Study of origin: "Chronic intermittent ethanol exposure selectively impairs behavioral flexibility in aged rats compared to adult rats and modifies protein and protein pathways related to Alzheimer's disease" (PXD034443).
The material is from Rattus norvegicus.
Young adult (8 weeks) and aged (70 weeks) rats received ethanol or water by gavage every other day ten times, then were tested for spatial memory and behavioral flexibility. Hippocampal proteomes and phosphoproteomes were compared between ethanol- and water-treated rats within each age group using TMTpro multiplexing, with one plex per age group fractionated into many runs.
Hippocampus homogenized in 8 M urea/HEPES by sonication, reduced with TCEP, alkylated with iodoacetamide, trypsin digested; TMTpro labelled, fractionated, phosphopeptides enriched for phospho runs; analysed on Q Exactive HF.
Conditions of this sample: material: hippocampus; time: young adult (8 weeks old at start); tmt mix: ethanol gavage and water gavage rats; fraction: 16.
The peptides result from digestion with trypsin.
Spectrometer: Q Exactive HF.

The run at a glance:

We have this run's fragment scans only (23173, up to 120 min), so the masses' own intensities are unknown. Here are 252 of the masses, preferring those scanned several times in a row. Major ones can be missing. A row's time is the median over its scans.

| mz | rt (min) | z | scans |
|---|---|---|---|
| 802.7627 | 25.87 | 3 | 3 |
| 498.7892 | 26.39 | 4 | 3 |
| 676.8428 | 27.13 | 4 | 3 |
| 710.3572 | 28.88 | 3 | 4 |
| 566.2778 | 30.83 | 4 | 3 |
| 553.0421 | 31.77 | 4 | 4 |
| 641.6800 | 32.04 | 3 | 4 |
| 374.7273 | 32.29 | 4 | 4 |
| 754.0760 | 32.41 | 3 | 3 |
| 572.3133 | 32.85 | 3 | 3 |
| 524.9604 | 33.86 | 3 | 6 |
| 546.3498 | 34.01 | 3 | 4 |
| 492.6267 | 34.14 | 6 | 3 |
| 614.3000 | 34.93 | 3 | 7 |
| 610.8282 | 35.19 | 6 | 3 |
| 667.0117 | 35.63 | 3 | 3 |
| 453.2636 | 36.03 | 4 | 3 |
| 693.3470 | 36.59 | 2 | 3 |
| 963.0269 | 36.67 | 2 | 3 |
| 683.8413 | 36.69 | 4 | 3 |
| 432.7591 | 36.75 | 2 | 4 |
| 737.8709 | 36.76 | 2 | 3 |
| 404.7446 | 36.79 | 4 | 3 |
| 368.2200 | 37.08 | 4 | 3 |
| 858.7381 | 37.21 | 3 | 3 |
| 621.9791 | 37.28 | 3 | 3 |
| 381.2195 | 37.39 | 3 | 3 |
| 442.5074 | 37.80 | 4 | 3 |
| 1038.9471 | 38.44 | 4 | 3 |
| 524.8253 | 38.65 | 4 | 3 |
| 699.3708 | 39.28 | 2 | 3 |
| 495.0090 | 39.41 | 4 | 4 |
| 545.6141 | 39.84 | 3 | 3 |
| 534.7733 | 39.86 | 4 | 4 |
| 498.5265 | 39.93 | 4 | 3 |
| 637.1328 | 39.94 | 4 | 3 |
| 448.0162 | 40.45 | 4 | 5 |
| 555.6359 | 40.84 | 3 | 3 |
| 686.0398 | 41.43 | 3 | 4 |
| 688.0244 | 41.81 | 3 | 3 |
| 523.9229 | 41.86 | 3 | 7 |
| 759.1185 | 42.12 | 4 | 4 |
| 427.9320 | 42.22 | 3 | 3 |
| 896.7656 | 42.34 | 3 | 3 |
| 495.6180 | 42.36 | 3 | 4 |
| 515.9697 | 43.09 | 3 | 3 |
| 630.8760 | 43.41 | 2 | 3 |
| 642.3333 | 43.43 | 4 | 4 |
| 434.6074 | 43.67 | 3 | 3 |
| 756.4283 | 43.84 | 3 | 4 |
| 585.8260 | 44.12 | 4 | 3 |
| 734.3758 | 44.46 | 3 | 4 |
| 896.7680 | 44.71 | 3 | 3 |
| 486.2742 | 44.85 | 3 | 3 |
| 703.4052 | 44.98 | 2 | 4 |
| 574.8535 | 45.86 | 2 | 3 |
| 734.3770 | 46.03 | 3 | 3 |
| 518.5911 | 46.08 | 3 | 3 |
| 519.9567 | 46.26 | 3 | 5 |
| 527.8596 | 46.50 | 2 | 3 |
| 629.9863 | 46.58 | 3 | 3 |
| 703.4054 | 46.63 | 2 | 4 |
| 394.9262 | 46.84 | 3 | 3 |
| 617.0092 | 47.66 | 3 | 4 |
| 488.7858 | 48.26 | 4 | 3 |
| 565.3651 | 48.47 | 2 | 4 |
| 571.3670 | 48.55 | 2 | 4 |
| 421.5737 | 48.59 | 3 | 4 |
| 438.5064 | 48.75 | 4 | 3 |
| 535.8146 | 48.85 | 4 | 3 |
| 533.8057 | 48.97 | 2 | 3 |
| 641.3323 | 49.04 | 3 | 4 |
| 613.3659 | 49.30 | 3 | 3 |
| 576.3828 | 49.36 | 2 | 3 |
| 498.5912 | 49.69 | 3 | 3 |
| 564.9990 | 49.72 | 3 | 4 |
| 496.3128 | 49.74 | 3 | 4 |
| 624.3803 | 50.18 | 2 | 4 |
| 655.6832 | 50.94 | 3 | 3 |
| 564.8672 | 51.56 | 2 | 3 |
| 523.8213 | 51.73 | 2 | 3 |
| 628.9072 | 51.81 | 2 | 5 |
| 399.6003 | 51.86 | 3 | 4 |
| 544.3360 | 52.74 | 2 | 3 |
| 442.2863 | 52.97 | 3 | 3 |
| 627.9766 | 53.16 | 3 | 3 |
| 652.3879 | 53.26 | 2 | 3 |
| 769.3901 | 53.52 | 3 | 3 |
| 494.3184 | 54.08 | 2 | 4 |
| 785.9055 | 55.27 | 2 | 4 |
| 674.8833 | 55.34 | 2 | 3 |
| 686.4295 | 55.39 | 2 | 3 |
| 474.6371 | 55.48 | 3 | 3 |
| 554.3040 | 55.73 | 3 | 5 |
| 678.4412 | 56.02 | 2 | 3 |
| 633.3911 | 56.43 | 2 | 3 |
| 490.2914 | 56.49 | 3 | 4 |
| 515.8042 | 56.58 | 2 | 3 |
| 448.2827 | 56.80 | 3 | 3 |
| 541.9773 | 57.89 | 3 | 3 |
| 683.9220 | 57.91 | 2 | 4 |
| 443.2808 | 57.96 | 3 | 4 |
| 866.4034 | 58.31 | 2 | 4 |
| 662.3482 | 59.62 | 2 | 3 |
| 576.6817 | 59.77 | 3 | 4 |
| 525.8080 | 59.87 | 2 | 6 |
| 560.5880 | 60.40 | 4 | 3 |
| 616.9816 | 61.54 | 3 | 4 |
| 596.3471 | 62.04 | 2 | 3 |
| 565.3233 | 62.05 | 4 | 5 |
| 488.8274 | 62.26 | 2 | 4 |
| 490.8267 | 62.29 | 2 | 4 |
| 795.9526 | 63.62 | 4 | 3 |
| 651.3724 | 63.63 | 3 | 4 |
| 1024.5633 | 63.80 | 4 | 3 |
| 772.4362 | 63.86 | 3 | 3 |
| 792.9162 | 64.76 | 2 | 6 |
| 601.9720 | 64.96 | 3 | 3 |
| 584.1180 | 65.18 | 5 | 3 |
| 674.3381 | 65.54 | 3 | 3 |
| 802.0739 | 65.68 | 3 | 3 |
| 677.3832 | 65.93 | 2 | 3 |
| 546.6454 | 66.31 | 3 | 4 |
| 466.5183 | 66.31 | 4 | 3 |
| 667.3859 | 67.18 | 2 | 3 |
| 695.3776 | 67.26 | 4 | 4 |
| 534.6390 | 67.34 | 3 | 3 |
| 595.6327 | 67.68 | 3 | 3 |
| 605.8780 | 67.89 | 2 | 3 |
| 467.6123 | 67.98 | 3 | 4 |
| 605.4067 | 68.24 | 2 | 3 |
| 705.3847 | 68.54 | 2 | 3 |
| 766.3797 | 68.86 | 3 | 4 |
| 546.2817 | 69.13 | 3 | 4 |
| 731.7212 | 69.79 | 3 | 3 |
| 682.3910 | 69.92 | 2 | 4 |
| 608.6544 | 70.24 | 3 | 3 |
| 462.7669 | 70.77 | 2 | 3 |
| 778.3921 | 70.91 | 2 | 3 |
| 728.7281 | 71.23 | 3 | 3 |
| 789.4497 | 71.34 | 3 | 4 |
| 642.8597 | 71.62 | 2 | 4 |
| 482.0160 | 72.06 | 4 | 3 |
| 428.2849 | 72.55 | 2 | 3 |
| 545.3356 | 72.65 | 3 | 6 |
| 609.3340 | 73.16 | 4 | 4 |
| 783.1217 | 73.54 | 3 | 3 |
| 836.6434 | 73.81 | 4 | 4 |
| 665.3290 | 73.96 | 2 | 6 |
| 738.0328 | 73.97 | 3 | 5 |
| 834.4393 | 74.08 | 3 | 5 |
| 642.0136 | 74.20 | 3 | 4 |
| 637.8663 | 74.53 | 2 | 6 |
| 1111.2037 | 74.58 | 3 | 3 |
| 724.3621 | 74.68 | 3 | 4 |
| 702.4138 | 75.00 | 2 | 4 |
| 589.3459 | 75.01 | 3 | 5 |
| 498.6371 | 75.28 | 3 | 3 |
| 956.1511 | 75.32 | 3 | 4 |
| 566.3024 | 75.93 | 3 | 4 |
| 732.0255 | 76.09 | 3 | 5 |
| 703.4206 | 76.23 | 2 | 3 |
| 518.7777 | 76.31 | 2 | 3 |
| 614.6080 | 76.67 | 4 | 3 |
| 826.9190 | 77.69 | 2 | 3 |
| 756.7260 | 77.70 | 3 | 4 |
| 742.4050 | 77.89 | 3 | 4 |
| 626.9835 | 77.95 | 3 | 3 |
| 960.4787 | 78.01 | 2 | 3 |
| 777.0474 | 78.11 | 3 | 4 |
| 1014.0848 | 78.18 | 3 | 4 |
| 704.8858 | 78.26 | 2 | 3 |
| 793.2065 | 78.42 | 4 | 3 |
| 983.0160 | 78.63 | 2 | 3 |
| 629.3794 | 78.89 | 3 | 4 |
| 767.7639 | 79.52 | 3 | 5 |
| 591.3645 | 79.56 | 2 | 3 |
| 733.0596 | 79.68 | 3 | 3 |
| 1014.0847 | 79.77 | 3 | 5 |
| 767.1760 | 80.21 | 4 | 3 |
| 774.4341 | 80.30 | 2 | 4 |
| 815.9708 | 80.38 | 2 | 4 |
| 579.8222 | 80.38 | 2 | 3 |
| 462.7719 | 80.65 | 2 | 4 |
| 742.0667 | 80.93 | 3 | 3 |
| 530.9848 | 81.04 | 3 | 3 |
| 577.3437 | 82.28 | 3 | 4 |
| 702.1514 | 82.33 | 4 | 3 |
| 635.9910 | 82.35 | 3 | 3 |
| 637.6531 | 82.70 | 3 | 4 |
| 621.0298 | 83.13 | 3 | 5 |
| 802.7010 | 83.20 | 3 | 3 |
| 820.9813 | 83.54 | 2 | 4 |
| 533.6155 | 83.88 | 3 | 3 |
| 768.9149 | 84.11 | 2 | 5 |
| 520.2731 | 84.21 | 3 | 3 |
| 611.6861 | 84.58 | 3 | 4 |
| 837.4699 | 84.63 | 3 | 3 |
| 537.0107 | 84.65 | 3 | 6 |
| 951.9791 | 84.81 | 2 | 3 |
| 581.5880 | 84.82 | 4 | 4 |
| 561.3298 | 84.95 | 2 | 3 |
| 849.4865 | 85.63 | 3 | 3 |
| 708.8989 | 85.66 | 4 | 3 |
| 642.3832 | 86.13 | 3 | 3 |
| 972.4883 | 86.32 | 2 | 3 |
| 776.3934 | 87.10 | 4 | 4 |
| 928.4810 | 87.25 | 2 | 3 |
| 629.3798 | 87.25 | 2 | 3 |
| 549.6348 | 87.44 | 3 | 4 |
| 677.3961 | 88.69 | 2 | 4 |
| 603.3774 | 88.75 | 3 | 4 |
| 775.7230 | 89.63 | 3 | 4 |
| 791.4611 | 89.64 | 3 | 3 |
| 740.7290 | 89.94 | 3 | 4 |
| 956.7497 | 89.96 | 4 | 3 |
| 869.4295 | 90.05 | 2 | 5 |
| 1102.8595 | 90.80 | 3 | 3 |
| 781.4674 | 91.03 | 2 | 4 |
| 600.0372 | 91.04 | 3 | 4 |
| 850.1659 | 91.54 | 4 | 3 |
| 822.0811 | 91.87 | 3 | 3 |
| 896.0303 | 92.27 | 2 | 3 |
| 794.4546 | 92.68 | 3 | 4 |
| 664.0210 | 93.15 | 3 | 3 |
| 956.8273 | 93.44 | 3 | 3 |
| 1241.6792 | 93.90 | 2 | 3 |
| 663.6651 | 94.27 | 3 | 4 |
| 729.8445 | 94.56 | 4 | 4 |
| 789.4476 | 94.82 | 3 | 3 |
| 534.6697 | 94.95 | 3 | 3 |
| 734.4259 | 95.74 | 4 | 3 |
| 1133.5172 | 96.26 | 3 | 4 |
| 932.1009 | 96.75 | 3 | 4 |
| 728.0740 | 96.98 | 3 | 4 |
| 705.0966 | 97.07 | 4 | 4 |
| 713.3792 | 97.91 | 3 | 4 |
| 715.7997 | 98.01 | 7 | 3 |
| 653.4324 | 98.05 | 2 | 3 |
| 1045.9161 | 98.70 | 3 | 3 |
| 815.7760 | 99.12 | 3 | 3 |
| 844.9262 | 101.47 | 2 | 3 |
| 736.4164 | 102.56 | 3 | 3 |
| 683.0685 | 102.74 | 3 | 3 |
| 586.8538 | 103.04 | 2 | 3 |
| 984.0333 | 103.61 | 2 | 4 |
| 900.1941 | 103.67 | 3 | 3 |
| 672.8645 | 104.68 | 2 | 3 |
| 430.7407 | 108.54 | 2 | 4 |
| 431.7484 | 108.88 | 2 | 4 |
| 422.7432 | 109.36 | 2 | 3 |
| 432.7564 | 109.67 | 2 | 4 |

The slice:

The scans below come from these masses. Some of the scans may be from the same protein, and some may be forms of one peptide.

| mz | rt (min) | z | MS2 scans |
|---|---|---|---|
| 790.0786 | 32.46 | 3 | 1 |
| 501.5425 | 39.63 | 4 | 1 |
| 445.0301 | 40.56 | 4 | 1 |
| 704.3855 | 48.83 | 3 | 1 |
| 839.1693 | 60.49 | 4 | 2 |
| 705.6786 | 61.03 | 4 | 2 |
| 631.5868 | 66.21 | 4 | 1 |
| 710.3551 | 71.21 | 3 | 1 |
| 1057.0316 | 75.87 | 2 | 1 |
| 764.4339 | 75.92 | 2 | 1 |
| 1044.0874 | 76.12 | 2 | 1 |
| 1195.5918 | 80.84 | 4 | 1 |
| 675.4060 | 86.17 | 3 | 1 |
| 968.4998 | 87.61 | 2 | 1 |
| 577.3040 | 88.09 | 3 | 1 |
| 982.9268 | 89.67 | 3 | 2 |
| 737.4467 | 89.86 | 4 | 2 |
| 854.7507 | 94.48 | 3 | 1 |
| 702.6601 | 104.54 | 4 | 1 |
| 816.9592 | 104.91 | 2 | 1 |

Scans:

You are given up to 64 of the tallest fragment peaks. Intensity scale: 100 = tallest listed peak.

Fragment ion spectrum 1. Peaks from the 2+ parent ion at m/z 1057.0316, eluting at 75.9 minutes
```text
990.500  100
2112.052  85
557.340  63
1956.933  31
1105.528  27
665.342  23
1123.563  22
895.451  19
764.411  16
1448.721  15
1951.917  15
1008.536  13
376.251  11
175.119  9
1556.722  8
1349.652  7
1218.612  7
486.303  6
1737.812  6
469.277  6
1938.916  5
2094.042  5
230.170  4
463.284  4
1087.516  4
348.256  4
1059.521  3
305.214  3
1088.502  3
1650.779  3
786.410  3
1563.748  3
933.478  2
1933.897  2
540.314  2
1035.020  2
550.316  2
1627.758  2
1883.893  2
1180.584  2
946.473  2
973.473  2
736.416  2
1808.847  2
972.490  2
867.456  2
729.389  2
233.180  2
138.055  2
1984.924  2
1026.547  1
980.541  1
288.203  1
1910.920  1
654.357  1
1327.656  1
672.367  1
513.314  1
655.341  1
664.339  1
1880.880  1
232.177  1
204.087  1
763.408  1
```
Best hit: (+304.21)-ASSDVMLN(+0.98)GFGGDAPTLR
Chance of being right: 0.99
Protein: Ankyrin 2 (Ank2, A0A0G2KAS9)
Fragment ions:
175.119 → y(1)
288.203 → y(2)
305.214 → whole tag
348.256 → a(1)
376.251 → b(1)
463.284 → b(2)
469.277 → y(4)-NH3
486.303 → y(4)
540.314 → y(5)-NH3
550.316 → b(3)
557.340 → y(5)
654.357 → y(6)-H2O
655.341 → y(6)-NH3
665.342 → b(4)
672.367 → y(6)
729.389 → y(7)
736.416 → a(5)
764.411 → b(5)
786.410 → y(8)
867.456 → a(6)
895.451 → b(6)
933.478 → y(9)
972.490 → y(10)-H2O
973.473 → y(10)-NH3
980.541 → a(7)
990.500 → y(10)
1008.536 → b(7)
1087.516 → y(11)-H2O
1088.502 → y(11)-NH3
1105.528 → y(11)
1123.563 → b(8)
1180.584 → b(9)
1218.612 → y(12)
1327.656 → b(10)
1349.652 → y(13)
1448.721 → y(14)
1556.722 → b(13)
1563.748 → y(15)
1627.758 → b(14)
1650.779 → y(16)
1737.812 → y(17)
1808.847 → b(16)-NH3

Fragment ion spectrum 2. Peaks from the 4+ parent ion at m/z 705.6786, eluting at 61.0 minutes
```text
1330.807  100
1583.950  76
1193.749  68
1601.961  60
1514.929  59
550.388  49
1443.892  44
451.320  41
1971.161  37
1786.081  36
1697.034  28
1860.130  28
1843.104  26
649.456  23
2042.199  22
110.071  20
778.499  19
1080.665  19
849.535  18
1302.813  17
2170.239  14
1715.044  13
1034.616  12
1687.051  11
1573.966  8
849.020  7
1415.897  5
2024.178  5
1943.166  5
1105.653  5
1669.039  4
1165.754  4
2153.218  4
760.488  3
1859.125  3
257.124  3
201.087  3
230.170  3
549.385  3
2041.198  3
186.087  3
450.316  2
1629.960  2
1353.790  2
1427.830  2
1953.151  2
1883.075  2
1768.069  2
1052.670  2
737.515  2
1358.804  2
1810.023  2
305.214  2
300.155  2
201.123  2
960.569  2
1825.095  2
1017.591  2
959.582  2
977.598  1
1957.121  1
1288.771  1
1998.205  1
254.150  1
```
Best hit: (+304.21)-K(+304.21)GNTALHIASLAGQAEVVK(+304.21)
Chance of being right: 0.99
Protein: Ankyrin 2 (Ank2, A0A0G2KAS9)
Fragment ions:
110.071 → imm H
186.087 → internal-GQ
201.087 → internal-AE
201.123 → internal-SL
257.124 → internal-AGQ
300.155 → internal-AEV
305.214 → whole tag
451.320 → y(1)
550.388 → y(2)
649.456 → y(3)
737.515 → b(1)
760.488 → y(4)-H2O
778.499 → y(4)
849.020 → b(11)-H2O^2
849.535 → y(5)
959.582 → y(6)-H2O
960.569 → y(6)-NH3
977.598 → y(6)
1017.591 → y(7)-NH3
1034.616 → y(7)
1052.670 → a(5)
1080.665 → b(5)
1105.653 → y(8)
1165.754 → a(6)
1193.749 → b(6)
1302.813 → a(7)
1330.807 → b(7)
1358.804 → y(11)-H2O
1415.897 → a(8)
1443.892 → b(8)
1514.929 → b(9)
1573.966 → a(10)
1583.950 → b(10)-H2O
1601.961 → b(10)
1687.051 → a(11)
1697.034 → b(11)-H2O
1715.044 → b(11)
1768.069 → b(12)-H2O
1786.081 → b(12)
1825.095 → b(13)-H2O
1843.104 → b(13)
1943.166 → a(14)
1953.151 → b(14)-H2O
1971.161 → b(14)
2024.178 → b(15)-H2O
2042.199 → b(15)
2153.218 → b(16)-H2O

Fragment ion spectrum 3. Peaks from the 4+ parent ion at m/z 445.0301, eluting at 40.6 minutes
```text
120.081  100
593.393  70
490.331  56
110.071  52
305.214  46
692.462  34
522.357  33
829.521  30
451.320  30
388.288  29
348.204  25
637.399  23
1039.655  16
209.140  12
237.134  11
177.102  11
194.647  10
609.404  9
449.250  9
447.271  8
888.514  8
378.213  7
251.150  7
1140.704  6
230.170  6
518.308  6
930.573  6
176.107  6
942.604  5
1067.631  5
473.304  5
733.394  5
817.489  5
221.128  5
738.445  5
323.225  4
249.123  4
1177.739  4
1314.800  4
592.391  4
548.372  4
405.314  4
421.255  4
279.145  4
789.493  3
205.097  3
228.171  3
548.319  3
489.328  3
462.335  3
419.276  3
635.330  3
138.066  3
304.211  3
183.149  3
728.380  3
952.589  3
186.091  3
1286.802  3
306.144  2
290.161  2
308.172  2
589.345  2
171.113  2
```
Best hit: (+304.21)-KGFTPLHVAAK(+304.21)
Chance of being right: 0.90
Runners-up: K(+304.21)GFTPLHVAAK(+304.21) [0.10]
Protein: Ankyrin 2 (Ank2, A0A0G2KAS9)
Fragment ions (best match):
110.071 → imm H
120.081 → imm F
171.113 → internal-VA
177.102 → internal-GF-CO
205.097 → internal-GF
209.140 → internal-HV-CO
221.128 → internal-FT-CO
237.134 → internal-HV
249.123 → internal-FT
251.150 → internal-LH
305.214 → whole tag
306.144 → internal-GFT
308.172 → internal-HVA
348.204 → internal-PLH
405.314 → a(1)
421.255 → internal-LHVA
447.271 → internal-PLHV
449.250 → internal-TPLH
451.320 → y(1)
462.335 → a(2)
473.304 → b(2)-NH3
490.331 → b(2)
518.308 → internal-PLHVA
522.357 → y(2)
589.345 → internal-PLHVAA
593.393 → y(3)
609.404 → a(3)
637.399 → b(3)
692.462 → y(4)
738.445 → b(4)
817.489 → b(5)-H2O
829.521 → y(5)
930.573 → b(6)-H2O
942.604 → y(6)
1039.655 → y(7)
1067.631 → b(7)-H2O
1140.704 → y(8)

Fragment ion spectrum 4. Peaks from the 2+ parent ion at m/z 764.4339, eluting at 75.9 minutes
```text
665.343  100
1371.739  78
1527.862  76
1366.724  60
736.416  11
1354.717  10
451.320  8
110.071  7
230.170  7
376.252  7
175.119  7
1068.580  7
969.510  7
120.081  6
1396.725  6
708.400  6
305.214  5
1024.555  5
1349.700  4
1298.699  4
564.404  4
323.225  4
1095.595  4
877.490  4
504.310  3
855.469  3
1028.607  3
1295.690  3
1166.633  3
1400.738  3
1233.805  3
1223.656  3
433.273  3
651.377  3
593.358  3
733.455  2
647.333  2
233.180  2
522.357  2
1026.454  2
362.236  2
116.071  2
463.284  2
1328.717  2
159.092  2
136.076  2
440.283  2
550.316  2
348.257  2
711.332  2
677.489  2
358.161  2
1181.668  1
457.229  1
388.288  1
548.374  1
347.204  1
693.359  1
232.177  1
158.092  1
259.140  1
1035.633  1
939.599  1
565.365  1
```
Best hit: (+304.21)-GAAFGFNVIATR
Chance of being right: 0.90
Protein: Ecm29 proteasome adaptor and scaffold (Ecpas, A0A8I6A123)
Fragment ions:
120.081 → imm F
158.092 → y(1)-NH3
175.119 → y(1)
259.140 → y(2)-NH3
305.214 → whole tag
347.204 → y(3)
362.236 → b(1)
433.273 → b(2)
504.310 → b(3)
651.377 → b(4)
708.400 → b(5)
855.469 → b(6)
877.490 → y(8)
969.510 → b(7)
1024.555 → y(9)
1068.580 → b(8)
1095.595 → y(10)
1166.633 → y(11)
1181.668 → b(9)
1527.862 → precursor

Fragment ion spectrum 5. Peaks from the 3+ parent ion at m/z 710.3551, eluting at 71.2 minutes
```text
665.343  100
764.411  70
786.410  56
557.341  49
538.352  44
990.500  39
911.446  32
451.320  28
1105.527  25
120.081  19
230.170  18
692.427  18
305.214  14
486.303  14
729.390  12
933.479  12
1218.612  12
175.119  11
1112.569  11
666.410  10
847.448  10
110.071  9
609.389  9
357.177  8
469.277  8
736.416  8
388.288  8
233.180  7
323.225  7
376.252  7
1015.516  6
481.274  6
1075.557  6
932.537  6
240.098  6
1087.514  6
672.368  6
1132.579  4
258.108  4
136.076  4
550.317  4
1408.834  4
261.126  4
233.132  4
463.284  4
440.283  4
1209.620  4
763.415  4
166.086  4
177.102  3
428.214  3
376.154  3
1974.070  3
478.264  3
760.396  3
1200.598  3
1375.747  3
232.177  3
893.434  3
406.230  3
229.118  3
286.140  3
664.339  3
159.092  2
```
Compared with scan 1, the neutral mass is about 15.99 Da heavier. Shared peaks include scan 1's y(5), y(6), y(7), y(8), y(9), y(10), y(11) and y(12). Moved by the same mass: that scan's b(6) to 911.446.
Best hit: (+304.21)-ASSDVM(+15.99)LN(+0.98)GFGGDAPTLR
Chance of being right: 0.99
Protein: Ankyrin 2 (Ank2, A0A0G2KAS9)
Fragment ions:
120.081 → imm F
175.119 → y(1)
229.118 → internal-LN(+0.98)
233.132 → internal-M(+15.99)L-CO
261.126 → internal-M(+15.99)L
286.140 → internal-LN(+0.98)G
305.214 → whole tag
376.154 → internal-M(+15.99)LN(+0.98)
376.252 → b(1)
463.284 → b(2)
469.277 → y(4)-NH3
486.303 → y(4)
550.317 → b(3)
557.341 → y(5)
665.343 → b(4)
672.368 → y(6)
729.390 → y(7)
736.416 → a(5)
764.411 → b(5)
786.410 → y(8)
847.448 → b(6)-CH4SO
893.434 → b(6)-H2O
911.446 → b(6)
933.479 → y(9)
990.500 → y(10)
1075.557 → b(8)-CH4SO
1087.514 → y(11)-H2O
1105.527 → y(11)
1132.579 → b(9)-CH4SO
1200.598 → y(12)-H2O
1218.612 → y(12)

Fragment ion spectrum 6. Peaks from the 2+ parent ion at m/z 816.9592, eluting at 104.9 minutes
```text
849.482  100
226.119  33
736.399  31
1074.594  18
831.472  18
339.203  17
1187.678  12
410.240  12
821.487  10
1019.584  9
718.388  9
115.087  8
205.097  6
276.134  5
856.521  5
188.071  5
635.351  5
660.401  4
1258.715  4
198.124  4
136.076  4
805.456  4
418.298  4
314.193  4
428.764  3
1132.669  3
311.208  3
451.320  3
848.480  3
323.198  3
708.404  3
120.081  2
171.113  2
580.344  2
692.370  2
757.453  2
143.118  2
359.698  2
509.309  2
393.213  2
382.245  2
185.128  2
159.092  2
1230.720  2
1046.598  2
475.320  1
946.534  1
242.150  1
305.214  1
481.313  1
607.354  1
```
Best hit: (+304.21)-LGC(+57.02)TLPQLAVAW
Chance of being right: 0.99
Protein: Voltage-gated potassium channel subunit beta-1 (Kcnab1, P63144)
Fragment ions:
143.118 → internal-AV-CO
159.092 → imm W
171.113 → internal-AV
185.128 → internal-LA
198.124 → internal-PQ-CO
205.097 → y(1)
226.119 → internal-PQ
242.150 → internal-QL
276.134 → y(2)
305.214 → whole tag
339.203 → internal-LPQ
410.240 → internal-PQLA
418.298 → b(1)
475.320 → b(2)
509.309 → internal-PQLAV
580.344 → internal-PQLAVA
607.354 → a(3)
635.351 → b(3)
708.404 → a(4)
718.388 → b(4)-H2O
736.399 → b(4)
821.487 → a(5)
831.472 → b(5)-H2O
849.482 → b(5)
946.534 → b(6)
1046.598 → a(7)
1074.594 → b(7)
1187.678 → b(8)
1230.720 → a(9)
1258.715 → b(9)

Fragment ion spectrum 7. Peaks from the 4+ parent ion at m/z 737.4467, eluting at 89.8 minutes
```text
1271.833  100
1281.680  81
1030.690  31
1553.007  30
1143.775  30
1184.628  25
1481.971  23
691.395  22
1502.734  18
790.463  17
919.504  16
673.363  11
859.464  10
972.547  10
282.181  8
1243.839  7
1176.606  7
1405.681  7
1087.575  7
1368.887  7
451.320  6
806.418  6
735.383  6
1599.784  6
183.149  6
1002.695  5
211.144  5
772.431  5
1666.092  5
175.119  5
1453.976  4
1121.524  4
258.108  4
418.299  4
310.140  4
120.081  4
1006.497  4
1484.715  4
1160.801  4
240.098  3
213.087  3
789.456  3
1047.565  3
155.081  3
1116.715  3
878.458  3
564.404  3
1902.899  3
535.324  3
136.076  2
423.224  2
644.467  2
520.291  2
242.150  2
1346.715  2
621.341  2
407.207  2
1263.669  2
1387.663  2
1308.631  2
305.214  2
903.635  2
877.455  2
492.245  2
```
Best hit: (+304.21)-K(+304.21)PPVLQPLALPPDLSVGQALER
Chance of being right: 0.99
Protein: Phosphoribosylformylglycinamidine synthase (Pfas, D4AB17)
Fragment ions:
175.119 → y(1)
183.149 → internal-PL-CO
211.144 → internal-PL
213.087 → internal-PD
242.150 → internal-LQ
282.181 → internal-PLA
305.214 → whole tag
310.140 → internal-PPD
423.224 → internal-LPPD
535.324 → internal-PPVLQ
673.363 → y(6)
772.431 → y(7)
859.464 → y(8)
903.635 → a(3)
972.547 → y(9)
1002.695 → a(4)
1030.690 → b(4)
1087.575 → y(10)
1143.775 → b(5)
1184.628 → y(11)
1243.839 → a(6)
1263.669 → y(12)-H2O
1271.833 → b(6)
1281.680 → y(12)
1368.887 → b(7)
1453.976 → a(8)
1481.971 → b(8)
1553.007 → b(9)
1666.092 → b(10)
Probable co-eluting peptide: (+304.21)-LTGDVEQELGPPPSVDEAANTLMTR (4+), giving y(3) 407.207, y(4) 520.291, y(5) 621.341, b(4) 691.395, y(6) 735.383, b(5) 790.463, y(7) 806.418, y(8) 877.455, b(6) 919.504, y(9) 1006.497, b(7) 1047.565, y(10) 1121.524, b(8) 1176.606, b(10) 1346.715

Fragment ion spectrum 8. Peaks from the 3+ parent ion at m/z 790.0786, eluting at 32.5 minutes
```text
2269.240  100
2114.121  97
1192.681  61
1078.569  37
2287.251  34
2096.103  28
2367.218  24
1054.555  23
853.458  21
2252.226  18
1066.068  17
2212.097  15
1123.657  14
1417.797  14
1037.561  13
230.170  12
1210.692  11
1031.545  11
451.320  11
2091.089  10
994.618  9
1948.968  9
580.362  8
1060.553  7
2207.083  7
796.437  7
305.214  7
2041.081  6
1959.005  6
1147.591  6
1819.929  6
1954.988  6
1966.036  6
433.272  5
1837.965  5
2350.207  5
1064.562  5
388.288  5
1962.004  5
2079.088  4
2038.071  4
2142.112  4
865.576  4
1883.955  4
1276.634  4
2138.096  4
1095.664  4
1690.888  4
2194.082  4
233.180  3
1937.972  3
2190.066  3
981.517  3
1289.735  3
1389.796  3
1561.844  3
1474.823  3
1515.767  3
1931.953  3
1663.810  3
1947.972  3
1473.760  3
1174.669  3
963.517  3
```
Best hit: (+304.21)-QK(+304.21)EES(+79.97)PQGSEEK(+304.21)
Chance of being right: 0.98
Protein: Ankyrin 2 (Ank2, A0A0G2KAS9)
Fragment ions:
305.214 → whole tag
433.272 → b(1)
451.320 → y(1)
580.362 → y(2)
796.437 → y(4)
853.458 → y(5)
865.576 → b(2)
981.517 → y(6)
994.618 → b(3)
1060.553 → y(7)-H2O
1078.569 → y(7)
1095.664 → a(4)
1123.657 → b(4)
1147.591 → y(8)-H3PO4
1192.681 → b(5)-H3PO4
1276.634 → y(9)-H3PO4
1289.735 → b(6)-H3PO4
1417.797 → b(7)-H3PO4
1474.823 → b(8)-H3PO4
1515.767 → b(7)
1561.844 → b(9)-H3PO4
1690.888 → b(10)-H3PO4
1819.929 → b(11)-H3PO4
1837.965 → y(11)-H3PO4

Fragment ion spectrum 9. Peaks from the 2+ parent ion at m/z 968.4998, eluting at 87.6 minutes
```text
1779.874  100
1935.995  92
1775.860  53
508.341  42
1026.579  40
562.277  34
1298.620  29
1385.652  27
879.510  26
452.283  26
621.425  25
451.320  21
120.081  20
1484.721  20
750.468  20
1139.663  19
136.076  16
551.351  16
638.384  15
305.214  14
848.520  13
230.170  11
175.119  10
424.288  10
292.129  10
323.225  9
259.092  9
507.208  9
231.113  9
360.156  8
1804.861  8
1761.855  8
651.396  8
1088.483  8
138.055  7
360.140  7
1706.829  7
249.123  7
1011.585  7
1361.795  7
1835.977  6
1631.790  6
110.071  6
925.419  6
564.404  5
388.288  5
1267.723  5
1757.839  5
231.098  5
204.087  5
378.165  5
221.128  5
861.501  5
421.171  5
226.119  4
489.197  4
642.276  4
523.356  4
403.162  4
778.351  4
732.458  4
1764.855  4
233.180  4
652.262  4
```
Best hit: (+304.21)-FVSPIYFTDC(+57.02)NLR
Chance of being right: 0.99
Protein: Alpha-mannosidase 2C1 (Man2c1, P21139)
Fragment ions:
120.081 → imm F
136.076 → imm Y
175.119 → y(1)
305.214 → whole tag
424.288 → a(1)
452.283 → b(1)
523.356 → a(2)
551.351 → b(2)
562.277 → y(4)
638.384 → b(3)
778.351 → y(6)
848.520 → b(5)
925.419 → y(7)
1011.585 → b(6)
1088.483 → y(8)
1298.620 → y(10)
1385.652 → y(11)
1484.721 → y(12)
1935.995 → precursor

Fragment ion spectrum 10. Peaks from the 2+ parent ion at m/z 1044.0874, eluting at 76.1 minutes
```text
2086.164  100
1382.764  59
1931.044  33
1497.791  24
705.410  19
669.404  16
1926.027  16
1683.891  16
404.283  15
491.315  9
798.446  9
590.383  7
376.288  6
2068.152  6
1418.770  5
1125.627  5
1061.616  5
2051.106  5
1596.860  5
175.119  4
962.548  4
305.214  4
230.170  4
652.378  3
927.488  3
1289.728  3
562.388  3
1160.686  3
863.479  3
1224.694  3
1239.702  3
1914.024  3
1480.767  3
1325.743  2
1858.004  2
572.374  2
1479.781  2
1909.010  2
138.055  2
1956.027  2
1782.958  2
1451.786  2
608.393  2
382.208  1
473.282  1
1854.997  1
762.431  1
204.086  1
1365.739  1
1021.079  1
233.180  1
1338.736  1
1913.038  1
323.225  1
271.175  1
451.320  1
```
Best hit: (+304.21)-VSVN(+0.98)GTVVVEEPVGQLR
Chance of being right: 0.99
Protein: Phosphoribosylformylglycinamidine synthase (Pfas, D4AB17)
Fragment ions:
175.119 → y(1)
271.175 → y(2)-NH3
305.214 → whole tag
376.288 → a(1)
382.208 → internal-PVGQ
404.283 → b(1)
473.282 → y(4)
491.315 → b(2)
562.388 → a(3)
572.374 → b(3)-H2O
590.383 → b(3)
652.378 → y(6)-NH3
669.404 → y(6)
705.410 → b(4)
762.431 → b(5)
798.446 → y(7)
863.479 → b(6)
927.488 → y(8)
962.548 → b(7)
1061.616 → b(8)
1125.627 → y(10)
1160.686 → b(9)
1224.694 → y(11)
1289.728 → b(10)
1325.743 → y(12)
1365.739 → y(13)-NH3
1382.764 → y(13)
1418.770 → b(11)
1479.781 → y(14)-H2O
1480.767 → y(14)-NH3
1497.791 → y(14)
1596.860 → y(15)
1683.891 → y(16)
1782.958 → b(15)-NH3

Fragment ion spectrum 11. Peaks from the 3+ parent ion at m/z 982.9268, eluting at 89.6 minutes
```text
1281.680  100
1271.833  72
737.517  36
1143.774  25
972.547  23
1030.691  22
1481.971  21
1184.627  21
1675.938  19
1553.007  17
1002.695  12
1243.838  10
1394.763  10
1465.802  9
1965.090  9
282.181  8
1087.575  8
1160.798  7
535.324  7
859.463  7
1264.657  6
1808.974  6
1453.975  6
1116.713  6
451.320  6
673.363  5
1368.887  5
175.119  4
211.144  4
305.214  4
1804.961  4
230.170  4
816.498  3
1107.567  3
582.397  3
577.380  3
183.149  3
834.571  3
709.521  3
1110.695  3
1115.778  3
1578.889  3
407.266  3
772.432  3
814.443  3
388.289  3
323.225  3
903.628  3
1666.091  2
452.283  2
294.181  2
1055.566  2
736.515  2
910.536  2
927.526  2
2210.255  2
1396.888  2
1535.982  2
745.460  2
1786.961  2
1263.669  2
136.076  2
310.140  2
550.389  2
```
The same neutral mass as scan 7, at another charge and at about the same time. Recurring here: scan 7's y(1), y(6), y(7), y(8), y(9), y(10), y(11) and y(12).
Best hit: (+304.21)-K(+304.21)PPVLQPLALPPDLSVGQALER
Chance of being right: 0.99
Protein: Phosphoribosylformylglycinamidine synthase (Pfas, D4AB17)
Fragment ions:
175.119 → y(1)
183.149 → internal-PL-CO
211.144 → internal-PL
282.181 → internal-PLA
294.181 → internal-PPV
305.214 → whole tag
310.140 → internal-PPD
407.266 → internal-PPVL
535.324 → internal-PPVLQ
673.363 → y(6)
709.521 → a(1)
737.517 → b(1)
772.432 → y(7)
834.571 → b(2)
859.463 → y(8)
903.628 → a(3)
972.547 → y(9)
1002.695 → a(4)
1030.691 → b(4)
1087.575 → y(10)
1115.778 → a(5)
1143.774 → b(5)
1184.627 → y(11)
1243.838 → a(6)
1263.669 → y(12)-H2O
1264.657 → y(12)-NH3
1271.833 → b(6)
1281.680 → y(12)
1368.887 → b(7)
1394.763 → y(13)
1453.975 → a(8)
1465.802 → y(14)
1481.971 → b(8)
1535.982 → b(9)-NH3
1553.007 → b(9)
1578.889 → y(15)
1666.091 → b(10)
1675.938 → y(16)
1786.961 → y(17)-NH3
2210.255 → y(21)

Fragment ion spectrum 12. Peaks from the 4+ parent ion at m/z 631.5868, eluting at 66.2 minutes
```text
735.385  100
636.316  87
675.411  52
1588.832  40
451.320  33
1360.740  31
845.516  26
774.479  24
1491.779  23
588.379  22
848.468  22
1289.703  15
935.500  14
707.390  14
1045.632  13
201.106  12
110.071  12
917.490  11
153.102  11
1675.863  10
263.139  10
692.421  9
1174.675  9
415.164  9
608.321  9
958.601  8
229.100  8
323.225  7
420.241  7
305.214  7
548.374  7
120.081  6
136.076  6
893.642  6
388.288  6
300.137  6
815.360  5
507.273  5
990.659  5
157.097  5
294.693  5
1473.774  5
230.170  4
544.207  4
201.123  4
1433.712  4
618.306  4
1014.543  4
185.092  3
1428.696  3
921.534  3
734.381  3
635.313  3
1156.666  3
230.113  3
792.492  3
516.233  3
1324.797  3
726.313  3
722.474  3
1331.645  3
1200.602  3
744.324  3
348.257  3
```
Best hit: (+304.21)-DSEVLSPMADESLAVSHK(+304.21)
Chance of being right: 0.99
Protein: Ankyrin 2 (Ank2, A0A0G2KAS9)
Fragment ions:
110.071 → imm H
157.097 → internal-SP-CO
185.092 → internal-SP
201.106 → internal-PM-CO
201.123 → internal-LS
229.100 → internal-PM
294.693 → y(2)^2
300.137 → internal-PMA
305.214 → whole tag
415.164 → internal-PMAD
420.241 → b(1)
451.320 → y(1)
507.273 → b(2)
544.207 → internal-PMADE
588.379 → y(2)
608.321 → a(3)
618.306 → b(3)-H2O
636.316 → b(3)
675.411 → y(3)
707.390 → a(4)
735.385 → b(4)
774.479 → y(4)
845.516 → y(5)
848.468 → b(5)
917.490 → b(6)-H2O
935.500 → b(6)
958.601 → y(6)
1014.543 → b(7)-H2O
1045.632 → y(7)
1156.666 → y(8)-H2O
1174.675 → y(8)
1289.703 → y(9)
1331.645 → b(10)-H2O
1360.740 → y(10)
1473.774 → y(11)-H2O
1491.779 → y(11)
1588.832 → y(12)
1675.863 → y(13)

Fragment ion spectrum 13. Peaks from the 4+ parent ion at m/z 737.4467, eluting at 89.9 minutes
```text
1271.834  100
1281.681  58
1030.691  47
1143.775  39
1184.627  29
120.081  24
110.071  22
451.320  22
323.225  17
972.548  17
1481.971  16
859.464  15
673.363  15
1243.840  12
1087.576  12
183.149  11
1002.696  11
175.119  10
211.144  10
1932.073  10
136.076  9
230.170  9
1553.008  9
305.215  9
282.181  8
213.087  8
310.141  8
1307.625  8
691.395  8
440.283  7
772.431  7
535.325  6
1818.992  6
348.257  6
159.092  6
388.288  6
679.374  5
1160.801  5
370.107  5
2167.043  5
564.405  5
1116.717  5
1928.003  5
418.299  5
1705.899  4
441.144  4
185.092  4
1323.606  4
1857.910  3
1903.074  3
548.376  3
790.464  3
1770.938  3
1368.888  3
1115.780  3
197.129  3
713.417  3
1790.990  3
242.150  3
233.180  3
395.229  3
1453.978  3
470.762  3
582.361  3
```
The same precursor as scan 7 and at about the same time. Shared peaks include scan 7's y(1), y(6), y(7), y(8), y(9), y(10), y(11) and y(12).
Best hit: (+304.21)-K(+304.21)PPVLQPLALPPDLSVGQALER
Chance of being right: 0.99
Protein: Phosphoribosylformylglycinamidine synthase (Pfas, D4AB17)
Fragment ions:
175.119 → y(1)
183.149 → internal-PL-CO
185.092 → internal-PD-CO
197.129 → internal-PV
211.144 → internal-PL
213.087 → internal-PD
242.150 → internal-LQ
282.181 → internal-PLA
305.215 → whole tag
310.141 → internal-PPD
535.325 → internal-PPVLQ
673.363 → y(6)
772.431 → y(7)
859.464 → y(8)
972.548 → y(9)
1002.696 → a(4)
1030.691 → b(4)
1087.576 → y(10)
1115.780 → a(5)
1143.775 → b(5)
1184.627 → y(11)
1243.840 → a(6)
1271.834 → b(6)
1281.681 → y(12)
1368.888 → b(7)
1453.978 → a(8)
1481.971 → b(8)
1553.008 → b(9)

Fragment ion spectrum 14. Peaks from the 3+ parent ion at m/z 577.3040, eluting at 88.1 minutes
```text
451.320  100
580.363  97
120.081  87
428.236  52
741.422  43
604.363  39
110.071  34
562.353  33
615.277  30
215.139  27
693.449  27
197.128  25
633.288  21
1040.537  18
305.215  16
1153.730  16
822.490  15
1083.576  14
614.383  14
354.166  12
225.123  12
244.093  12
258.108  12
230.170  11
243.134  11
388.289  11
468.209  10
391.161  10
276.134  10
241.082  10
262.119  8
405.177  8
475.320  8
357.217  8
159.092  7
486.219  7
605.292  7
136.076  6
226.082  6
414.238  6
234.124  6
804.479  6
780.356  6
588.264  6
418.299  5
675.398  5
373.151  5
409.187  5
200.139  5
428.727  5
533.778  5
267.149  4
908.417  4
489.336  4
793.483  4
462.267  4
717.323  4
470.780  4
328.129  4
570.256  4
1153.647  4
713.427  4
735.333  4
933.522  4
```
Best hit: ELENFFQELEK(+304.21)
Chance of being right: 0.99
Protein: Calretinin (Calb2, P47728)
Fragment ions:
120.081 → imm F
215.139 → a(2)
225.123 → b(2)-H2O
226.082 → internal-EN-H2O
234.124 → internal-NF-CO
243.134 → b(2)
244.093 → internal-EN
258.108 → internal-QE
262.119 → internal-NF
276.134 → internal-FQ
305.215 → whole tag
354.166 → b(3)-H2O
373.151 → internal-ENF-H2O
391.161 → internal-ENF
405.177 → internal-FQE
409.187 → internal-NFF
451.320 → y(1)
468.209 → b(4)-H2O
486.219 → b(4)
562.353 → y(2)-H2O
580.363 → y(2)
605.292 → a(5)
615.277 → b(5)-H2O
633.288 → b(5)
693.449 → y(3)
780.356 → b(6)
804.479 → y(4)-H2O
822.490 → y(4)
908.417 → b(7)
933.522 → y(5)-NH3

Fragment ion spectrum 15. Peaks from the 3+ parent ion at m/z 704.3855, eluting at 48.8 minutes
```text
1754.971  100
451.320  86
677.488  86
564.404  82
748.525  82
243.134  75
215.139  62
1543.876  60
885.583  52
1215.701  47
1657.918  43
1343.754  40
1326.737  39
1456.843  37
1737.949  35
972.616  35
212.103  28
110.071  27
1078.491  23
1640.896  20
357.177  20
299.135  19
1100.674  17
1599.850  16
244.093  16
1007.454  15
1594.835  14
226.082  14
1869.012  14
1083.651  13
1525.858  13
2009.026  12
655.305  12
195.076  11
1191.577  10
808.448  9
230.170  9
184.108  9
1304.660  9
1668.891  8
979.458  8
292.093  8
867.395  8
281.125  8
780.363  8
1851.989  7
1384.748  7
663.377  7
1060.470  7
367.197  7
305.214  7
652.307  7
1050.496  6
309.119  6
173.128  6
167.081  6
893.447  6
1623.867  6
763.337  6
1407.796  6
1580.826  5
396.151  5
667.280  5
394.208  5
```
Best hit: IENPNSLQDQSHALLK(+304.21)
Chance of being right: 0.99
Protein: Ankyrin 2 (Ank2, A0A0G2KAS9)
Fragment ions:
110.071 → imm H
184.108 → internal-NP-CO
212.103 → internal-NP
215.139 → a(2)
226.082 → internal-EN-H2O
243.134 → b(2)
244.093 → internal-EN
281.125 → internal-PNS-H2O
299.135 → internal-PNS
305.214 → whole tag
357.177 → b(3)
451.320 → y(1)
564.404 → y(2)
655.305 → b(6)
663.377 → y(9)-H2O^2
677.488 → y(3)
748.525 → y(4)
885.583 → y(5)
972.616 → y(6)
1083.651 → y(7)-NH3
1100.674 → y(7)
1215.701 → y(8)
1326.737 → y(9)-NH3
1343.754 → y(9)
1456.843 → y(10)
1525.858 → y(11)-H2O
1543.876 → y(11)
1640.896 → y(12)-NH3
1657.918 → y(12)
1737.949 → y(13)-NH3
1754.971 → y(13)
1851.989 → y(14)-NH3
1869.012 → y(14)

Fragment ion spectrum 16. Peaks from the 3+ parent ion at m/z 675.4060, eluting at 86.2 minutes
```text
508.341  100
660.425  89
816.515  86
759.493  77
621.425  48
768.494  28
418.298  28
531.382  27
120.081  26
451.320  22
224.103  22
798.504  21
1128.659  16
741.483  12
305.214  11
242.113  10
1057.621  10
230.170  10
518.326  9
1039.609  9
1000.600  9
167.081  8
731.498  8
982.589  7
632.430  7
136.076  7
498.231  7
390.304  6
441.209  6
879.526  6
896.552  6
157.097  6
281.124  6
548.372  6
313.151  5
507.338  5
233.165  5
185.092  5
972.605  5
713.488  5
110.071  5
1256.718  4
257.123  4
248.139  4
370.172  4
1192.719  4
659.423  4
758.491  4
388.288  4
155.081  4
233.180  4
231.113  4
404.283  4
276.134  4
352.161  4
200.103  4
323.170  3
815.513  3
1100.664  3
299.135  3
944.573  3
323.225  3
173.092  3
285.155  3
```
Best hit: (+304.21)-LIEVGPSGAQFLGK(+304.21)
Chance of being right: 0.99
Protein: Ankyrin 2 (Ank2, A0A0G2KAS9)
Fragment ions:
120.081 → imm F
155.081 → internal-GP
157.097 → internal-VG
167.081 → internal-PS-H2O
185.092 → internal-PS
200.103 → internal-AQ
224.103 → internal-GPS-H2O
242.113 → internal-GPS
248.139 → internal-QF-CO
257.123 → internal-GAQ
276.134 → internal-QF
299.135 → internal-GPSG
305.214 → whole tag
313.151 → internal-PSGA
390.304 → a(1)
418.298 → b(1)
441.209 → internal-PSGAQ
451.320 → y(1)
508.341 → y(2)
531.382 → b(2)
621.425 → y(3)
632.430 → a(3)
660.425 → b(3)
731.498 → a(4)
741.483 → b(4)-H2O
759.493 → b(4)
768.494 → y(4)
798.504 → b(5)-H2O
816.515 → b(5)
879.526 → y(5)-NH3
896.552 → y(5)
972.605 → a(7)
982.589 → b(7)-H2O
1000.600 → b(7)
1039.609 → b(8)-H2O
1057.621 → b(8)
1100.664 → a(9)
1128.659 → b(9)
1256.718 → b(10)

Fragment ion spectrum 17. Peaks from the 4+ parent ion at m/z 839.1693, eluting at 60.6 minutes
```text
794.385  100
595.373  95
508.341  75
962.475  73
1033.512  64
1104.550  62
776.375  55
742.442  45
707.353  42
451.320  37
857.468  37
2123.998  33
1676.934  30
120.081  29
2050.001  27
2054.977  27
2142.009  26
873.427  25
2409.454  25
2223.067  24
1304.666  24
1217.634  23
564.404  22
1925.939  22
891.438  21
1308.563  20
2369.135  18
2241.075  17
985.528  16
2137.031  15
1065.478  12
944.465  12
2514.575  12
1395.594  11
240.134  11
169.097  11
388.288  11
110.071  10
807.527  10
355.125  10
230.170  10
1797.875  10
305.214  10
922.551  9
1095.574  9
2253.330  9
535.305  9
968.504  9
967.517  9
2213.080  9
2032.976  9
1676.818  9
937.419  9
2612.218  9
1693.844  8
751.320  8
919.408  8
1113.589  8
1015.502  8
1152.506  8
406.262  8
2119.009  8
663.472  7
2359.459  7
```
Best hit: (+304.21)-TEGDSPAAALSPQMHQESVQQDFSGK(+304.21)
Chance of being right: 0.99
Protein: Ankyrin 2 (Ank2, A0A0G2KAS9)
Fragment ions:
110.071 → imm H
120.081 → imm F
169.097 → internal-PA
240.134 → internal-PAA
305.214 → whole tag
406.262 → b(1)
451.320 → y(1)
508.341 → y(2)
535.305 → b(2)
595.373 → y(3)
707.353 → b(4)
742.442 → y(4)
751.320 → internal-PQMHQE
776.375 → b(5)-H2O
794.385 → b(5)
857.468 → y(5)
873.427 → b(6)-H2O
891.438 → b(6)
944.465 → b(7)-H2O
962.475 → b(7)
967.517 → y(6)-H2O
968.504 → y(6)-NH3
985.528 → y(6)
1015.502 → b(8)-H2O
1033.512 → b(8)
1095.574 → y(7)-H2O
1104.550 → b(9)
1113.589 → y(7)
1217.634 → b(10)
1304.666 → b(11)
1676.818 → y(12)-NH3
1693.844 → y(12)
1797.875 → b(15)
1925.939 → b(16)
2032.976 → y(15)-NH3
2050.001 → y(15)
2054.977 → b(17)
2119.009 → y(16)-H2O
2123.998 → b(18)-H2O
2137.031 → y(16)
2142.009 → b(18)
2213.080 → a(19)
2223.067 → b(19)-H2O
2241.075 → b(19)
2369.135 → b(20)
2612.218 → b(22)

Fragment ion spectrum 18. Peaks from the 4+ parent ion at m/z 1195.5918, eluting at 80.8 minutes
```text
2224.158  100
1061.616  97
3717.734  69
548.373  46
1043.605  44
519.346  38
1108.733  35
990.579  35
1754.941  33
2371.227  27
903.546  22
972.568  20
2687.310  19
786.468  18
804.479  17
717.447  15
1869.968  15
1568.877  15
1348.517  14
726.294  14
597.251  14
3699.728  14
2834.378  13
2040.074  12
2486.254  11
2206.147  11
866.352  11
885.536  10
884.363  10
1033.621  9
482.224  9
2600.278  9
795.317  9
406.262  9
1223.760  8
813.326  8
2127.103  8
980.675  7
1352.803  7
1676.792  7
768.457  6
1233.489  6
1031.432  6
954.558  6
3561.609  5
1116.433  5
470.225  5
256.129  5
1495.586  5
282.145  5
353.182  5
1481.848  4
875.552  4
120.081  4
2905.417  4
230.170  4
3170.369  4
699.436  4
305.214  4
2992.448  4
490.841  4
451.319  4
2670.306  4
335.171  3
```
Best hit: (+304.21)-TLPTSVSAPPSAEDESAFSDDFPSGLDGESEEDGAK(+304.21)PK(+304.21)
Chance of being right: 0.99
Protein: Ankyrin 2 (Ank2, A0A0G2KAS9)
Fragment ions:
120.081 → imm F
256.129 → internal-SAP
282.145 → internal-PPS
305.214 → whole tag
353.182 → internal-SAPP
406.262 → b(1)
451.319 → y(1)
470.225 → internal-PSGLD
482.224 → internal-PPSAE
490.841 → y(3)^2
519.346 → b(2)
548.373 → y(2)
597.251 → internal-PPSAED
699.436 → b(4)-H2O
717.447 → b(4)
786.468 → b(5)-H2O
804.479 → b(5)
875.552 → a(6)
885.536 → b(6)-H2O
903.546 → b(6)
972.568 → b(7)-H2O
980.675 → y(3)
990.579 → b(7)
1033.621 → a(8)
1043.605 → b(8)-H2O
1061.616 → b(8)
1108.733 → y(5)
1223.760 → y(6)
1352.803 → y(7)
1481.848 → y(8)
1568.877 → y(9)
1754.941 → y(11)
1869.968 → y(12)
2040.074 → y(14)
2127.103 → y(15)
2206.147 → y(16)-H2O
2224.158 → y(16)
2371.227 → y(17)
2486.254 → y(18)
2670.306 → y(20)-H2O

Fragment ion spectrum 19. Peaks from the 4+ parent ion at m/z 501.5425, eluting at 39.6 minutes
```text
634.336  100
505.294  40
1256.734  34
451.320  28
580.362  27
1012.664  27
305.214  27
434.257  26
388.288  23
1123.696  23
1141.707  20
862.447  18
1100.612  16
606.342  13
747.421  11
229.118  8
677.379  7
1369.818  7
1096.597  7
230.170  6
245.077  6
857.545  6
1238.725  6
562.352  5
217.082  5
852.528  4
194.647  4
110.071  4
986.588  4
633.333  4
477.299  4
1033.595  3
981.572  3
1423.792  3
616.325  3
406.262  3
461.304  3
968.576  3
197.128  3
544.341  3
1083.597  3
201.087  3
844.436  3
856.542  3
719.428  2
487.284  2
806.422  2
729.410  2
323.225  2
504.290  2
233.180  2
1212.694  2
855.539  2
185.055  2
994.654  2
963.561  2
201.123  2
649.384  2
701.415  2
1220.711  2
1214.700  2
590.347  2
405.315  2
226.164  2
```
Best hit: (+304.21)-EAELDEK(+304.21)EK(+304.21)
Chance of being right: 0.99
Protein: Ankyrin 2 (Ank2, A0A0G2KAS9)
Fragment ions:
201.087 → internal-AE
201.123 → internal-LD-CO
217.082 → internal-DE-CO
226.164 → y(1)^2
229.118 → internal-LD
245.077 → internal-DE
305.214 → whole tag
406.262 → a(1)
434.257 → b(1)
451.320 → y(1)
477.299 → a(2)
487.284 → b(2)-H2O
505.294 → b(2)
562.352 → y(2)-H2O
580.362 → y(2)
606.342 → a(3)
616.325 → b(3)-H2O
634.336 → b(3)
677.379 → internal-DEK(+304.21)
719.428 → a(4)
729.410 → b(4)-H2O
747.421 → b(4)
806.422 → internal-DEK(+304.21)E
844.436 → b(5)-H2O
862.447 → b(5)
994.654 → y(3)-H2O
1012.664 → y(3)
1123.696 → y(4)-H2O
1141.707 → y(4)
1238.725 → y(5)-H2O
1256.734 → y(5)
1369.818 → y(6)
1423.792 → b(7)

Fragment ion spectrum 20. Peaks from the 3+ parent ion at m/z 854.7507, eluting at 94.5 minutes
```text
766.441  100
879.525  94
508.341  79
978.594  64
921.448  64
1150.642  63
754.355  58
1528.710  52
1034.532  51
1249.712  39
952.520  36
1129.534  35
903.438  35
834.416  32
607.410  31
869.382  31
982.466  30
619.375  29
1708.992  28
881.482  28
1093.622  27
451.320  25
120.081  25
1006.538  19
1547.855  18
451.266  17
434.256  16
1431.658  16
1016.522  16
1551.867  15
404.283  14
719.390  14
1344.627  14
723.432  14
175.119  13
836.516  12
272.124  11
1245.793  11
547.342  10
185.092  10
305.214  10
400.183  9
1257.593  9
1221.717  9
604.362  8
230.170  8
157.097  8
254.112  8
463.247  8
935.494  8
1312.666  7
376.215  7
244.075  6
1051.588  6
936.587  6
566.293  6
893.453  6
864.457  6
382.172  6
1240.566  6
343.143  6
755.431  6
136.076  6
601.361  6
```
Best hit: (+304.21)-ELGDDSLPSSQFLDGMN(+0.98)YLR
Chance of being right: 0.98
Protein: Ankyrin 2 (Ank2, A0A0G2KAS9)
Fragment ions:
120.081 → imm F
136.076 → imm Y
175.119 → y(1)
254.112 → internal-PSS-H2O
272.124 → internal-PSS
305.214 → whole tag
400.183 → internal-PSSQ
434.256 → b(1)
451.266 → y(3)
547.342 → b(2)
566.293 → y(4)
604.362 → b(3)
719.390 → b(4)
754.355 → y(6)
834.416 → b(5)
869.382 → y(7)
893.453 → a(6)
903.438 → b(6)-H2O
921.448 → b(6)
982.466 → y(8)
1006.538 → a(7)
1016.522 → b(7)-H2O
1034.532 → b(7)
1129.534 → y(9)
1240.566 → y(10)-NH3
1257.593 → y(10)
1344.627 → y(11)
1431.658 → y(12)
1528.710 → y(13)

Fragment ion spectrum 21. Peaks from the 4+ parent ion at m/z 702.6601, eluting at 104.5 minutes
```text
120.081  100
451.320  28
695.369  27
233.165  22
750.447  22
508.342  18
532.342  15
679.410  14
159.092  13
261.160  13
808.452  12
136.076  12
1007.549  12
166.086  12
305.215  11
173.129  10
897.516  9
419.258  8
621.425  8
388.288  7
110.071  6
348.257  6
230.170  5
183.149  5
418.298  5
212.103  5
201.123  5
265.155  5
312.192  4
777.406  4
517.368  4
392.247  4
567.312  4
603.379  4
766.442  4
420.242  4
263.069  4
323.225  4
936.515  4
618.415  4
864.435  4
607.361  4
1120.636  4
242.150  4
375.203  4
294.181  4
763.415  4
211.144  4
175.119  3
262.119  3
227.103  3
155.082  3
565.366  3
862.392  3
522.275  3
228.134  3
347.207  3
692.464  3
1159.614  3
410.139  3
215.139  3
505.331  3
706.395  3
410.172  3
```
Best hit: (+304.21)-DFQLQALPLTLLSGN(+0.98)AQALGK(+304.21)
Chance of being right: 0.75
Runners-up: (+304.21)-DFQLQALPLTLLSGNAQ(+0.98)ALGK(+304.21) [0.15]
Protein: Diacylglycerol kinase theta (Dgkq, D3ZEY4)
Fragment ions (best match):
120.081 → imm F
173.129 → internal-LS-CO
183.149 → internal-LP-CO
201.123 → internal-LS
211.144 → internal-LP
215.139 → internal-LT
242.150 → internal-QL
294.181 → internal-PLT-H2O
305.215 → whole tag
312.192 → internal-PLT
392.247 → a(1)
420.242 → b(1)
451.320 → y(1)
508.342 → y(2)
567.312 → b(2)
621.425 → y(3)
692.464 → y(4)
695.369 → b(3)
808.452 → b(4)
936.515 → b(5)
1007.549 → b(6)
1120.636 → b(7)

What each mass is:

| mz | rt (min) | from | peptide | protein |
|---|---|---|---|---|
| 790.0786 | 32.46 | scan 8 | (+304.21)-QK(+304.21)EES(+79.97)PQGSEEK(+304.21) | Ank2 |
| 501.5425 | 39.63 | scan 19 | (+304.21)-EAELDEK(+304.21)EK(+304.21) | Ank2 |
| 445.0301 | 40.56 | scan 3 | (+304.21)-KGFTPLHVAAK(+304.21) (site uncertain) | Ank2 |
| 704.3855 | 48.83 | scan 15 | IENPNSLQDQSHALLK(+304.21) | Ank2 |
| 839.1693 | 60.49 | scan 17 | (+304.21)-TEGDSPAAALSPQMHQESVQQDFSGK(+304.21) | Ank2 |
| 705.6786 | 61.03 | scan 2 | (+304.21)-K(+304.21)GNTALHIASLAGQAEVVK(+304.21) | Ank2 |
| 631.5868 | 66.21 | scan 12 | (+304.21)-DSEVLSPMADESLAVSHK(+304.21) | Ank2 |
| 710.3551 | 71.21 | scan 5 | (+304.21)-ASSDVM(+15.99)LN(+0.98)GFGGDAPTLR | Ank2 |
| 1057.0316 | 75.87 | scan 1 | (+304.21)-ASSDVMLN(+0.98)GFGGDAPTLR | Ank2 |
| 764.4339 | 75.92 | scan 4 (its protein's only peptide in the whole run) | (+304.21)-GAAFGFNVIATR | Ecpas (rests on one peptide) |
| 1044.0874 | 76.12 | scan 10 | (+304.21)-VSVN(+0.98)GTVVVEEPVGQLR | Pfas |
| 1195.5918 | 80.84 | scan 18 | (+304.21)-TLPTSVSAPPSAEDESAFSDDFPSGLDGESEEDGAK(+304.21)PK(+304.21) | Ank2 |
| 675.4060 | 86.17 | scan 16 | (+304.21)-LIEVGPSGAQFLGK(+304.21) | Ank2 |
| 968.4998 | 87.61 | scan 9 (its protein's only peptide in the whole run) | (+304.21)-FVSPIYFTDC(+57.02)NLR | Man2c1 (rests on one peptide) |
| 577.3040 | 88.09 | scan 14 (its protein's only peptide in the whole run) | ELENFFQELEK(+304.21) | Calb2 (rests on one peptide) |
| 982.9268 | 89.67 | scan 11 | (+304.21)-K(+304.21)PPVLQPLALPPDLSVGQALER | Pfas |
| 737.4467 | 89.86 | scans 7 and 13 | (+304.21)-K(+304.21)PPVLQPLALPPDLSVGQALER | Pfas |
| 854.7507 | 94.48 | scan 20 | (+304.21)-ELGDDSLPSSQFLDGMN(+0.98)YLR | Ank2 |
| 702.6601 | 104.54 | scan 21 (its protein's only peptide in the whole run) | (+304.21)-DFQLQALPLTLLSGN(+0.98)AQALGK(+304.21) (uncertain) | Dgkq (rests on one peptide) |
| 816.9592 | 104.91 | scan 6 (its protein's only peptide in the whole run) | (+304.21)-LGC(+57.02)TLPQLAVAW | Kcnab1 (rests on one peptide) |

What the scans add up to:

- Scans 1, 2, 3, 5, 8, 12, 15, 16, 17, 18, 19 and 20: 11 peptides of Ankyrin 2 (Ank2, A0A0G2KAS9). These scans cover residues 13-21, 111-129, 577-587, 884-903, 1045-1058, 1257-1274, 1729-1740, 2429-2446, 3315-3352, 3610-3625 and 3736-3761 of its 4013 residues.
- Scans 7, 10, 11 and 13: 2 peptides of Phosphoribosylformylglycinamidine synthase (Pfas, D4AB17). These scans cover residues 645-666 and 991-1007 of its 1337 residues.